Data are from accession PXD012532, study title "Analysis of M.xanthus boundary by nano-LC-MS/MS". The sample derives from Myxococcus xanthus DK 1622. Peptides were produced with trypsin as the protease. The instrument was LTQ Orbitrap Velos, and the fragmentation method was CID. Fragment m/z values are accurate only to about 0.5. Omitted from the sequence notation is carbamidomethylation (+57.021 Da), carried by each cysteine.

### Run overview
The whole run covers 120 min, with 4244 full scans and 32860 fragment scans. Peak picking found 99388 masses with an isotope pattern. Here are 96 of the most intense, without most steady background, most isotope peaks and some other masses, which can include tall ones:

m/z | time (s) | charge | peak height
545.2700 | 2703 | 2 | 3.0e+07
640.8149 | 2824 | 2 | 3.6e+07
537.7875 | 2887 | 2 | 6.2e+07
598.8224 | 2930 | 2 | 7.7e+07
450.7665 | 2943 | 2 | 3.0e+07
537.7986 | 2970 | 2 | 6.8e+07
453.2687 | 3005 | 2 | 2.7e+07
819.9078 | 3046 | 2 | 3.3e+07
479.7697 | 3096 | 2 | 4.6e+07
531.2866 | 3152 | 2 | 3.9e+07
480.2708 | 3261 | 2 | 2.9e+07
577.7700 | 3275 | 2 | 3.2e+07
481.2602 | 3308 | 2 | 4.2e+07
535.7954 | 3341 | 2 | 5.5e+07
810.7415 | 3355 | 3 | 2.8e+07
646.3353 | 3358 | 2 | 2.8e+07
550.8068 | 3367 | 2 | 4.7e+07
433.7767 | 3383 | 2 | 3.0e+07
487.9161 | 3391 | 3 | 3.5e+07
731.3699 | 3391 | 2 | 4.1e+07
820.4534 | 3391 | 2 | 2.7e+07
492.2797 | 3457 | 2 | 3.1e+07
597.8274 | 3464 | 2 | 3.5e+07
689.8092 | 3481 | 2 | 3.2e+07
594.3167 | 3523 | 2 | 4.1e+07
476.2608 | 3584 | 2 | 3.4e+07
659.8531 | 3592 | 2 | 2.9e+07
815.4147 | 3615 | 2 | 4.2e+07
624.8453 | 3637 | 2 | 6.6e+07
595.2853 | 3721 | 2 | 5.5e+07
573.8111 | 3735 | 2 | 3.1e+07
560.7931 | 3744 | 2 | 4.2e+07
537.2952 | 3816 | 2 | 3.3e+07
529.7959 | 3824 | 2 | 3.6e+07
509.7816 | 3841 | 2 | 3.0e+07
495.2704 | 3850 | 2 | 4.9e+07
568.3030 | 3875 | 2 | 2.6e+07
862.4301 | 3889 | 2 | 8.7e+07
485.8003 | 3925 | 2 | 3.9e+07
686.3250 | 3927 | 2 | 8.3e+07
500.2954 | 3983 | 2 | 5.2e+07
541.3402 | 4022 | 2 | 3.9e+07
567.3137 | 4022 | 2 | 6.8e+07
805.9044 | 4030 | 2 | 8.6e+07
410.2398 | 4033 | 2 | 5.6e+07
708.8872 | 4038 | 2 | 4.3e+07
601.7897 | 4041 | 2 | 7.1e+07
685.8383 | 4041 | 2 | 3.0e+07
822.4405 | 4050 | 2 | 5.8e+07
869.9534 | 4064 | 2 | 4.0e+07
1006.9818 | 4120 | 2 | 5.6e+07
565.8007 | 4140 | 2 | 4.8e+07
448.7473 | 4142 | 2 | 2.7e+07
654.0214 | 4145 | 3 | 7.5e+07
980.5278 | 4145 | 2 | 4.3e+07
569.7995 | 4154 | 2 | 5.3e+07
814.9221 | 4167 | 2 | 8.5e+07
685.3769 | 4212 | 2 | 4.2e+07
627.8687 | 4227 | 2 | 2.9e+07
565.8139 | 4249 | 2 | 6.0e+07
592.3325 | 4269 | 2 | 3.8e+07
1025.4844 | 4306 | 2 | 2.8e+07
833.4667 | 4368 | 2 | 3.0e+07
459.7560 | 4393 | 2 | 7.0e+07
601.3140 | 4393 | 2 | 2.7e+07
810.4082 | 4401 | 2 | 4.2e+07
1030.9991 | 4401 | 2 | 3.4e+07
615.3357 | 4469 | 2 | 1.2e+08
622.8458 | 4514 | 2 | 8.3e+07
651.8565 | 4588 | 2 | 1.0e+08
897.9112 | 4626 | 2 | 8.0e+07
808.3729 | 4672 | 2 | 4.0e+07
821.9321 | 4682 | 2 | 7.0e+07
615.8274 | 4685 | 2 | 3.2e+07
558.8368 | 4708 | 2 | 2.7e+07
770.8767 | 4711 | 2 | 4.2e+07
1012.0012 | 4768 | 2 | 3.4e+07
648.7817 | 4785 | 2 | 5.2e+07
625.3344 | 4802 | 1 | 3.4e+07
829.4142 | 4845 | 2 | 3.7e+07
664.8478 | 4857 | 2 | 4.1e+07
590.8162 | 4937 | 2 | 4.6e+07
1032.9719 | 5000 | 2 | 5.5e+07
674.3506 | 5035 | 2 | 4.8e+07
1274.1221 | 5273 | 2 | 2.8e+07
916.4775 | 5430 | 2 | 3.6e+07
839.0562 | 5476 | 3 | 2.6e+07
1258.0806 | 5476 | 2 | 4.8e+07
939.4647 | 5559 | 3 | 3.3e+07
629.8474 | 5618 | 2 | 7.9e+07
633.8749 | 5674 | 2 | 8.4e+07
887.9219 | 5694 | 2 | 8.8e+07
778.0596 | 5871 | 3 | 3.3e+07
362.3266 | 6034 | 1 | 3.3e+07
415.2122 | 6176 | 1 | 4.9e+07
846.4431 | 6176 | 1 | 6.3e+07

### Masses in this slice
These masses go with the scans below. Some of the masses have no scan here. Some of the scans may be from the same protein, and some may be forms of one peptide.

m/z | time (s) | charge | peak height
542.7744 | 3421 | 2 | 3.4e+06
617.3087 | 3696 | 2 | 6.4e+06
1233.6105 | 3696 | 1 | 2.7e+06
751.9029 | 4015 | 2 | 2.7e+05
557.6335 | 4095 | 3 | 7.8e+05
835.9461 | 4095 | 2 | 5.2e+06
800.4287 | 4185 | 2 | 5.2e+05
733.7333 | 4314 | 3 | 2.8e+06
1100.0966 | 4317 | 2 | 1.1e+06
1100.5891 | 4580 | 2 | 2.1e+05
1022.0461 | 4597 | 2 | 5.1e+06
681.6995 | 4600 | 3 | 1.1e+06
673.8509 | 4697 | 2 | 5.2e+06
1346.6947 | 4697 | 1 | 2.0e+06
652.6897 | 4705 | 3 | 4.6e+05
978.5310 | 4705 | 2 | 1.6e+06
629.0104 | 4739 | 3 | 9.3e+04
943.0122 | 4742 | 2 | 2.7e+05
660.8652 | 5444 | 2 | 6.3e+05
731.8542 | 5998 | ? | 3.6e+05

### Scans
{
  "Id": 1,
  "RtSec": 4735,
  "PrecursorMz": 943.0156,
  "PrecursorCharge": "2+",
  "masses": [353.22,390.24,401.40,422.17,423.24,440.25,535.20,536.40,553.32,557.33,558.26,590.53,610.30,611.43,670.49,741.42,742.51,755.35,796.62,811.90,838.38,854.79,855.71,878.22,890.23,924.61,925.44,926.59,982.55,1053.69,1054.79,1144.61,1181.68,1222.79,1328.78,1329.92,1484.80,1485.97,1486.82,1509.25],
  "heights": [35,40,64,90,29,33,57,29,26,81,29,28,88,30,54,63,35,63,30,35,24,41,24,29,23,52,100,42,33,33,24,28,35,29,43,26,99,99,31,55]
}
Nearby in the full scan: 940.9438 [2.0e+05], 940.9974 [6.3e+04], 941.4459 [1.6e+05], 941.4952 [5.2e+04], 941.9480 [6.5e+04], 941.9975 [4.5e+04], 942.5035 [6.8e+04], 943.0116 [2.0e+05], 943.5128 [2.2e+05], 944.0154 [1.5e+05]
Best hit: YVNPETGAAQLALRPATL, firm, 99%
Protein: Putative lipoprotein MlpA (mlpA, P38371)
Peak annotations:
- 401.40: y(4)
- 557.33: y(5)
- 670.49: y(6)
- 741.42: y(7)
- 854.79: y(8)
- 982.55: y(9)
- 1053.69: y(10)
- 1181.68: y(12)
- 755.35: y(15)²⁺
- 811.90: y(16)²⁺
- 1144.61: b(11)
- 1328.78: b(13)
- 1484.80: b(14)
- 558.26: y(5) iso1
- 742.51: y(7) iso1
- 855.71: y(8) iso1
- 1054.79: y(10) iso1
- 1329.92: b(13) iso1
- 1485.97: b(14) iso1

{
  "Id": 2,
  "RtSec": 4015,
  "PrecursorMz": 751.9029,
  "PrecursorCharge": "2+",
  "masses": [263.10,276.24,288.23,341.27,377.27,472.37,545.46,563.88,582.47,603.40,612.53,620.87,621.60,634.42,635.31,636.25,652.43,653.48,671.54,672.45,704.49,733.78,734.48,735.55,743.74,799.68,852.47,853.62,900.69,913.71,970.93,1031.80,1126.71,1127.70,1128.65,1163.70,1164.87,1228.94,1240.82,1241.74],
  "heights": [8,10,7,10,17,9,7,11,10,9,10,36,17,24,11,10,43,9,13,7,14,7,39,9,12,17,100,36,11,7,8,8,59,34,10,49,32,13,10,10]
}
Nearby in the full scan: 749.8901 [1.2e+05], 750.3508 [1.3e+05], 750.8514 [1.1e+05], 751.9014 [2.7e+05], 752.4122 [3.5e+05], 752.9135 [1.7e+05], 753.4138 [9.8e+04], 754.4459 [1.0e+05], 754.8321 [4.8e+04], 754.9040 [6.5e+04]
Compared with scan 1, this peptide measures about 382.23 Da lighter. Shifted by that mass, divided by the ion's charge: that scan's y(6) to 288.23 (y(2) here), y(8) to 472.37 (y(4) here), y(10) to 671.54 (y(6) here), y(12) to 799.68 (y(8) here), y(15)²⁺ to 563.88 (y(11)²⁺ here).
Best hit: YVNPETGAAQLALR, firm, 99%
Protein: Putative lipoprotein MlpA (mlpA, P38371)
Peak annotations:
- 288.23: y(2)
- 472.37: y(4)
- 671.54: y(6)
- 799.68: y(8)
- 900.69: y(9)
- 1126.71: y(11)
- 563.88: y(11)²⁺
- 1240.82: y(12)
- 620.87: y(12)²⁺
- 263.10: b(2)
- 377.27: b(3)
- 603.40: b(5)
- 704.49: b(6)
- 1031.80: b(10)
- 341.27: y(3)-H2O
- 582.47: y(5)-H2O
- 672.45: y(6) iso1
- 1127.70: y(11) iso1

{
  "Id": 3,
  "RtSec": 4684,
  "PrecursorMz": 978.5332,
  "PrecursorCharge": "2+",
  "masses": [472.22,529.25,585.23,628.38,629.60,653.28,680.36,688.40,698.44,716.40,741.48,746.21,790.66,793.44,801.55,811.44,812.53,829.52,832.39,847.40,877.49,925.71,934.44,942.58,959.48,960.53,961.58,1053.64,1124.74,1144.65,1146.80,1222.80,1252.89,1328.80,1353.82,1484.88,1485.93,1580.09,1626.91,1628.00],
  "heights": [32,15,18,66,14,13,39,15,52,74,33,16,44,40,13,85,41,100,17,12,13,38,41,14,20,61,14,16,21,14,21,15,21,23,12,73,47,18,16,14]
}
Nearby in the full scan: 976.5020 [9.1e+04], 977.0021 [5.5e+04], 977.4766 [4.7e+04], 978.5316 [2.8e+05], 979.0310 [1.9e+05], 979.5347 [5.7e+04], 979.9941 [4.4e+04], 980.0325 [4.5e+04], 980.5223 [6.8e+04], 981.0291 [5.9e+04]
Compared with scan 1, the neutral mass is about 71.04 Da heavier. The peaks in common include scan 1's b(11), b(13) and b(14). Shifted by that mass: scan 1's y(4) to 472.22 (y(5) here), y(5) to 628.38 (y(6) here), y(6) to 741.48 (y(7) here), y(8) to 925.71 (y(9) here), y(9) to 1053.64 (y(10) here).
Best hit: YVNPETGAAQLALRPATLA, firm, 99%
Protein: Putative lipoprotein MlpA (mlpA, P38371)
Peak annotations:
- 472.22: y(5)
- 628.38: y(6)
- 741.48: y(7)
- 925.71: y(9)
- 1053.64: y(10)
- 1124.74: y(11)
- 1252.89: y(13)
- 1353.82: y(14)
- 1580.09: y(16)
- 790.66: y(16)²⁺
- 847.40: y(17)²⁺
- 832.39: b(8)
- 1144.65: b(11)
- 1328.80: b(13)
- 1484.88: b(14)
- 877.49: b(17)²⁺
- 585.23: b(5)-H2O
- 1485.93: b(14) iso1

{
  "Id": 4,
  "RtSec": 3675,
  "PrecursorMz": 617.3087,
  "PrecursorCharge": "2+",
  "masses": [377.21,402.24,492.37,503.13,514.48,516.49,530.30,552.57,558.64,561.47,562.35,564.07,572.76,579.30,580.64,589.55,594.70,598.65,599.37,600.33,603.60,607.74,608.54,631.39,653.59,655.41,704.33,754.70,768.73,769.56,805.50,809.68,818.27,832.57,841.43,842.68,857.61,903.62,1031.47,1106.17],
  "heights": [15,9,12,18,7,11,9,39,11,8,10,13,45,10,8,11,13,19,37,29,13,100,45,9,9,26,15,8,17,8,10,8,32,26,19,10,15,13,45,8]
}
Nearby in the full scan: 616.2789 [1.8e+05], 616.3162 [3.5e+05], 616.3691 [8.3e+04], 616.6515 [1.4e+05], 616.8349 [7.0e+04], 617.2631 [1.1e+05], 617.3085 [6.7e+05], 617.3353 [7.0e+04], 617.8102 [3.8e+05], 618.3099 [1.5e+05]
Relative to scan 2, the neutral mass is about 269.19 Da lighter. Shared peaks include that scan's b(3), b(5), b(6) and b(10). Shifted by that mass: scan 2's y(6) to 402.24 (y(4) here), y(8) to 530.30 (y(6) here), y(9) to 631.39 (y(7) here), y(11) to 857.61 (y(9) here).
Best hit: YVNPETGAAQLA, firm, 99%
Protein: Putative lipoprotein MlpA (mlpA, P38371)
Peak annotations:
- 402.24: y(4)
- 530.30: y(6)
- 631.39: y(7)
- 857.61: y(9)
- 377.21: b(3)
- 603.60: b(5)
- 704.33: b(6)
- 832.57: b(8)
- 903.62: b(9)
- 1031.47: b(10)

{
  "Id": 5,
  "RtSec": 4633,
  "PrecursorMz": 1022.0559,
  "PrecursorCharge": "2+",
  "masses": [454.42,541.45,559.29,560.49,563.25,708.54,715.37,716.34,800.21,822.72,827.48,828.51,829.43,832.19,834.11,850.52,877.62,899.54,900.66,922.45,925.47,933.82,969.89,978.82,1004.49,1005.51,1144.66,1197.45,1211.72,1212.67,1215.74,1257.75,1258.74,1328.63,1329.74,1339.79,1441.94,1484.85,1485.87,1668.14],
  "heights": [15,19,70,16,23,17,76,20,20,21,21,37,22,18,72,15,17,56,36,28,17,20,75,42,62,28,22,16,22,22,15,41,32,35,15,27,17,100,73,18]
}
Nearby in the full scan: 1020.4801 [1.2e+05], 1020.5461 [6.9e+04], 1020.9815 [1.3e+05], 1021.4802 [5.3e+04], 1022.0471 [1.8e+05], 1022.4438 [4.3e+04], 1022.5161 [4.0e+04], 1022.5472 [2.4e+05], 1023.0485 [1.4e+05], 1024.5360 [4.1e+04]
Relative to scan 3, the neutral mass is about 87.05 Da heavier. The peaks in common include that scan's b(11), b(13), b(14) and b(17)²⁺. Shifted by that mass: that scan's y(5) to 559.29 (y(6) here), y(6) to 715.37 (y(7) here), y(7) to 828.51 (y(8) here), y(11) to 1211.72 (y(12) here), y(13) to 1339.79 (y(14) here).
Best hit: YVNPETGAAQLALRPATLAS, firm, 99%
Protein: Putative lipoprotein MlpA (mlpA, P38371)
Peak annotations:
- 559.29: y(6)
- 715.37: y(7)
- 828.51: y(8)
- 899.54: y(9)
- 1211.72: y(12)
- 1339.79: y(14)
- 834.11: y(17)²⁺
- 1144.66: b(11)
- 1215.74: b(12)
- 1328.63: b(13)
- 1484.85: b(14)
- 877.62: b(17)²⁺
- 560.49: y(6) iso1
- 716.34: y(7) iso1
- 829.43: y(8) iso1
- 900.66: y(9) iso1
- 1329.74: b(13) iso1
- 1485.87: b(14) iso1

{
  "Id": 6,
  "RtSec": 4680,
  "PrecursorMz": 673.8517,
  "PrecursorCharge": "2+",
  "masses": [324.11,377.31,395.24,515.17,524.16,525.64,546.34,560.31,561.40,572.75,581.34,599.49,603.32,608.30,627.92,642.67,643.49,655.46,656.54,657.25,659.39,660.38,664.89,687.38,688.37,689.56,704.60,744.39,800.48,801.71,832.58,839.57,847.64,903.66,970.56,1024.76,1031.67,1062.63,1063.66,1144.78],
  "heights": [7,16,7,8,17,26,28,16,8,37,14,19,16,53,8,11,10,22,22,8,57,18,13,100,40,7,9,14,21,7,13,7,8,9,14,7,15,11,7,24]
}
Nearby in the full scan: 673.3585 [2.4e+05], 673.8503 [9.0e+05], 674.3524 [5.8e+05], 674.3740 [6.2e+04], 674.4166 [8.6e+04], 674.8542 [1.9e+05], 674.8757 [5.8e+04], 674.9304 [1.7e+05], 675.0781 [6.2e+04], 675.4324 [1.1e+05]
Against scan 4, the neutral mass is about 113.09 Da heavier. Recurring here: that scan's b(3), b(5), b(6), b(8), b(9) and b(10). Moved by the same mass: that scan's y(9) to 970.56 (y(10) here).
Best hit: YVNPETGAAQLAL, firm, 99%
Protein: Putative lipoprotein MlpA (mlpA, P38371)
Peak annotations:
- 970.56: y(10)
- 377.31: b(3)
- 603.32: b(5)
- 704.60: b(6)
- 832.58: b(8)
- 903.66: b(9)
- 1031.67: b(10)
- 1144.78: b(11)
- 687.38: b(6)-NH3
- 744.39: b(7)-NH3 or y(8)
- 664.89: precursor-H2O²⁺
- 688.37: b(6)-NH3 iso1

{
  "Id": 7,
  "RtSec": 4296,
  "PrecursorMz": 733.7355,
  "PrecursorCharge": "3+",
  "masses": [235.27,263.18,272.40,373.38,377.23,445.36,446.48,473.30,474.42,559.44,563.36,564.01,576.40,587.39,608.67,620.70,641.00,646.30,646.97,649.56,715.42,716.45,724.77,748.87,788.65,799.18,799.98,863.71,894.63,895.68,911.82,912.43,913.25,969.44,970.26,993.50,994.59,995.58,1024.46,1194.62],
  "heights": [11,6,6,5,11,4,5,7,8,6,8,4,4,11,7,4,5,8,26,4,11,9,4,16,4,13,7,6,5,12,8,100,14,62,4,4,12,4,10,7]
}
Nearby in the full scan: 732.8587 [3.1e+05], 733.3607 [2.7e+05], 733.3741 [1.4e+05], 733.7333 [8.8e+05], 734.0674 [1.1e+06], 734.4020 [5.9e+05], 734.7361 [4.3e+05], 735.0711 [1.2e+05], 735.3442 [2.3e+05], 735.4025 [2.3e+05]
Relative to scan 2, the neutral mass is about 696.39 Da heavier. Shared peaks include scan 2's b(2) and b(3). Shifted by that mass, divided by the ion's charge: that scan's y(11)²⁺ to 912.43 (y(18)²⁺ here).
Best hit: YVNPETGAAQLALRPATLASR, good, 90%
Protein: Putative lipoprotein MlpA (mlpA, P38371)
Peak annotations:
- 446.48: y(4)
- 715.42: y(7)
- 748.87: y(15)²⁺
- 799.18: y(16)²⁺
- 863.71: y(17)²⁺
- 912.43: y(18)²⁺
- 263.18: b(2)
- 377.23: b(3)
- 474.42: b(4)
- 564.01: b(11)-H2O²⁺
- 235.27: a(2)
- 969.44: y(19)²⁺ or b(19)²⁺

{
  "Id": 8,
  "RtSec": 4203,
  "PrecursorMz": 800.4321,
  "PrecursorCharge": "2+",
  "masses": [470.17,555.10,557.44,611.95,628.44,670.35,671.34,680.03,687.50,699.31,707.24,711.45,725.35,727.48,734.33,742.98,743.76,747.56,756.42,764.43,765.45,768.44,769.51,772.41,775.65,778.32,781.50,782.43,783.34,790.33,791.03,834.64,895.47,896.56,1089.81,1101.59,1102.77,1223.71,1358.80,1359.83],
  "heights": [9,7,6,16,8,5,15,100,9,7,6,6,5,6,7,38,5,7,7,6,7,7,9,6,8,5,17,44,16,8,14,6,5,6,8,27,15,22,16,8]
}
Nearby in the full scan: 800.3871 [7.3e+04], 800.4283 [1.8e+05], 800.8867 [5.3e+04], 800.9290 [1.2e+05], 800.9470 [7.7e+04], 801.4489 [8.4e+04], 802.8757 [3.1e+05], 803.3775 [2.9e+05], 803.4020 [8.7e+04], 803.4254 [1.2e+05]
Best hit: YVNPETGAAQLALRP, speculative, 30%
Protein: Putative lipoprotein MlpA (mlpA, P38371), if the peptide is right
Peak annotations:
- 768.44: y(7)
- 896.56: y(9)
- 1223.71: y(12)
- 742.98: b(14)²⁺
- 687.50: b(6)-NH3

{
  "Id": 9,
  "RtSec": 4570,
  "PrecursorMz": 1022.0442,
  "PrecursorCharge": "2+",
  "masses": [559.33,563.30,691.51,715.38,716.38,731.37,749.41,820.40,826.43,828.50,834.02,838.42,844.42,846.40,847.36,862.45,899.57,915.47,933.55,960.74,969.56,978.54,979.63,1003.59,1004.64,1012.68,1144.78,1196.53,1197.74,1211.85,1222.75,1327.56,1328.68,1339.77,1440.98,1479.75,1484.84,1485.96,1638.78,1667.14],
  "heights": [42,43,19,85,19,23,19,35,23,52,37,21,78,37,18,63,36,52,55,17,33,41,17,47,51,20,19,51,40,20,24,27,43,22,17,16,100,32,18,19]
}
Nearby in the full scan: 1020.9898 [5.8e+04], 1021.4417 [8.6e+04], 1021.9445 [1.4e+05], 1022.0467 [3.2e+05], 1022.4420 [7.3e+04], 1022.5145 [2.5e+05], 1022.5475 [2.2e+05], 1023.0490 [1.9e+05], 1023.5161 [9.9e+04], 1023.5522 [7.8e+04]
The same precursor as scan 5. Recurring here: scan 5's b(14), y(6), y(7), y(8), y(9), y(12), y(14) and y(17)²⁺.
Best hit: YVNPETGAAQLALRPATLAS, firm, 99%
Protein: Putative lipoprotein MlpA (mlpA, P38371)
Peak annotations:
- 559.33: y(6)
- 715.38: y(7)
- 828.50: y(8)
- 899.57: y(9)
- 1012.68: y(10)
- 1211.85: y(12)
- 1339.77: y(14)
- 1440.98: y(15)
- 834.02: y(17)²⁺
- 1328.68: b(13)
- 1484.84: b(14)
- 969.56: b(19)²⁺
- 716.38: y(7) iso1
- 1485.96: b(14) iso1

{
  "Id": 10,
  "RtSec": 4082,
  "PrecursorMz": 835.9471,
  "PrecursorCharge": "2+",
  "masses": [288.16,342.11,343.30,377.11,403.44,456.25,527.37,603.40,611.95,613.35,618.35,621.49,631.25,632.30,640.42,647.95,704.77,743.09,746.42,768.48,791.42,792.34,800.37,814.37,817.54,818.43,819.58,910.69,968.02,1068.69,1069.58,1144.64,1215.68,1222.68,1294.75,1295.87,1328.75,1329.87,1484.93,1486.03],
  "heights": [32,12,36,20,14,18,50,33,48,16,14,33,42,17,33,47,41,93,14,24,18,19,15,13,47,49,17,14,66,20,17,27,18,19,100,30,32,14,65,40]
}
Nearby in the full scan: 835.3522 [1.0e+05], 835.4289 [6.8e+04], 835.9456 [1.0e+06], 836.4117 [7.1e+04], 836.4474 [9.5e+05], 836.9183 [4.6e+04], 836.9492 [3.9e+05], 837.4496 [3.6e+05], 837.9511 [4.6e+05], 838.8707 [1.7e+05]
Against scan 2, this peptide measures about 168.09 Da heavier. Recurring here: that scan's b(3) and b(5). Shifted by that mass, divided by the ion's charge: that scan's y(4) to 640.42 (y(6) here), y(9) to 1068.69 (y(11) here), y(11) to 1294.75 (y(13) here), y(11)²⁺ to 647.95 (y(13)²⁺ here).
Best hit: YVNPETGAAQLALRPA, firm, 99%
Protein: Putative lipoprotein MlpA (mlpA, P38371)
Peak annotations:
- 343.30: y(3)
- 527.37: y(5)
- 640.42: y(6)
- 768.48: y(7)
- 910.69: y(9)
- 1068.69: y(11)
- 1294.75: y(13)
- 647.95: y(13)²⁺
- 377.11: b(3)
- 603.40: b(5)
- 1144.64: b(11)
- 1215.68: b(12)
- 1328.75: b(13)
- 1484.93: b(14)
- 743.09: b(14)²⁺
- 791.42: b(15)²⁺
- 814.37: b(8)-H2O
- 456.25: y(4) or b(4)-H2O
- 1069.58: y(11) iso1
- 1295.87: y(13) iso1
- 1329.87: b(13) iso1
- 1486.03: b(14) iso1

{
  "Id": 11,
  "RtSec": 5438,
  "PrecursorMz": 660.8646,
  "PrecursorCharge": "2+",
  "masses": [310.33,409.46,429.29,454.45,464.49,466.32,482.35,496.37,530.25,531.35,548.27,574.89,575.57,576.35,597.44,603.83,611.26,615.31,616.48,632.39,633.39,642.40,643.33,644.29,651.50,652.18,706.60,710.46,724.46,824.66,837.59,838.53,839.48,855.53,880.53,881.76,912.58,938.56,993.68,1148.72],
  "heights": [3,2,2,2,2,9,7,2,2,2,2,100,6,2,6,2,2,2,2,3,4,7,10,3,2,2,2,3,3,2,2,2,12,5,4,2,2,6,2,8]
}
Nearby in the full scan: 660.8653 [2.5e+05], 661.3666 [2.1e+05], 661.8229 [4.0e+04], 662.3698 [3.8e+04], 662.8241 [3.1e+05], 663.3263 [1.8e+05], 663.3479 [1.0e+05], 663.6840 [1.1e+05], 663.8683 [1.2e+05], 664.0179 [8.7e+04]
Best hit: TAPLVELMGVYK, firm, 99%
Protein: Putative lipoprotein MlpA (mlpA, P38371)
Peak annotations:
- 310.33: y(2)
- 409.46: y(3)
- 466.32: y(4)
- 597.44: y(5)
- 710.46: y(6)
- 839.48: y(7)
- 938.56: y(8)
- 1148.72: y(10)
- 574.89: y(10)²⁺
- 482.35: b(5)
- 611.26: b(6)
- 724.46: b(7)
- 855.53: b(8)
- 912.58: b(9)
- 706.60: b(7)-H2O
- 837.59: b(8)-H2O
- 993.68: b(10)-H2O

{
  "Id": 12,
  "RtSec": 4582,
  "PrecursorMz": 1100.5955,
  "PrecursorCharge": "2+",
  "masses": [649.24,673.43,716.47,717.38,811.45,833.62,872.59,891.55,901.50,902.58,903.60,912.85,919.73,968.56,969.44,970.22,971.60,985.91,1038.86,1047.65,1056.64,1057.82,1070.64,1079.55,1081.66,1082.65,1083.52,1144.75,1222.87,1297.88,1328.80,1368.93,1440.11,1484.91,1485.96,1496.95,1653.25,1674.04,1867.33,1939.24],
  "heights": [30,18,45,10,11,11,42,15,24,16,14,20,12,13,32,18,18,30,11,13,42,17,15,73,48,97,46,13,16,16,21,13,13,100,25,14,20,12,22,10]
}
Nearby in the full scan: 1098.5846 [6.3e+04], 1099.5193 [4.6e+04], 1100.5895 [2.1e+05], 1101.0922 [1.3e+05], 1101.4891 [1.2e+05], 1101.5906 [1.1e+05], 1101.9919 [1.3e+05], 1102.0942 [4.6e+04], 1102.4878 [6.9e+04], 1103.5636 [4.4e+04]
Compared with scan 5, this peptide measures about 157.08 Da heavier. The peaks in common include that scan's b(11), b(13) and b(14). Moved by the same mass: scan 5's y(6) to 716.47 (y(7) here), y(7) to 872.59 (y(8) here), y(9) to 1056.64 (y(10) here), y(12) to 1368.93 (y(13) here), y(14) to 1496.95 (y(15) here).
Best hit: YVNPETGAAQLALRPATLASR(cit), fair, 70% or YVNPETGAAQLALR(cit)PATLASR, speculative, 20%
Positional isomers that this scan does not fully resolve.
Protein: Putative lipoprotein MlpA (mlpA, P38371)
Peak annotations for the leading candidate:
- 716.47: y(7)
- 872.59: y(8)
- 1056.64: y(10)
- 1297.88: y(12)
- 1368.93: y(13)
- 1440.11: y(14)
- 1496.95: y(15)
- 912.85: y(18)²⁺
- 1144.75: b(11)
- 1328.80: b(13)
- 1484.91: b(14)
- 969.44: y(19)²⁺ or b(19)²⁺
- 717.38: y(7) iso1
- 1057.82: y(10) iso1
- 1485.96: b(14) iso1

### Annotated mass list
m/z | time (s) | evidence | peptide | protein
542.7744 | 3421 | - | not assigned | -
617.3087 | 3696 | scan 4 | YVNPETGAAQLA | mlpA
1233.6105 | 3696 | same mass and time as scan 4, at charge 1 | YVNPETGAAQLA | mlpA
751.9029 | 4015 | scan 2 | YVNPETGAAQLALR | mlpA
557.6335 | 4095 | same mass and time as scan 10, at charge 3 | YVNPETGAAQLALRPA | mlpA
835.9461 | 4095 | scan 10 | YVNPETGAAQLALRPA | mlpA
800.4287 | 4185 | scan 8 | YVNPETGAAQLALRP (only a guess) | mlpA, if the peptide is right
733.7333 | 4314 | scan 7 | YVNPETGAAQLALRPATLASR | mlpA
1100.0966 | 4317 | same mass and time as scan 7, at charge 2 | YVNPETGAAQLALRPATLASR | mlpA
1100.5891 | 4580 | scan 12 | YVNPETGAAQLALRPATLASR(cit) (site uncertain) | mlpA
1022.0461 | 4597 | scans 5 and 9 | YVNPETGAAQLALRPATLAS | mlpA
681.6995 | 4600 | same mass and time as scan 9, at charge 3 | YVNPETGAAQLALRPATLAS | mlpA
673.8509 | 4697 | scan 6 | YVNPETGAAQLAL | mlpA
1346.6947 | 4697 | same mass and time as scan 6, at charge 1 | YVNPETGAAQLAL | mlpA
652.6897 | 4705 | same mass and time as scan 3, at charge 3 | YVNPETGAAQLALRPATLA | mlpA
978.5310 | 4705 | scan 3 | YVNPETGAAQLALRPATLA | mlpA
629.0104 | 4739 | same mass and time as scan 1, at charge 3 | YVNPETGAAQLALRPATL | mlpA
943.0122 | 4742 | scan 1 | YVNPETGAAQLALRPATL | mlpA
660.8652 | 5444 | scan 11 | TAPLVELMGVYK | mlpA
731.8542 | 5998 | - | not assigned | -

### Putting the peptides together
- Scans 1, 2, 3, 4, 5, 6, 7, 9, 10, 11 and 12: 9 peptides of Putative lipoprotein MlpA (mlpA, P38371). These scans cover residues 60-92 of its 236 residues. Scan 8 may belong here too.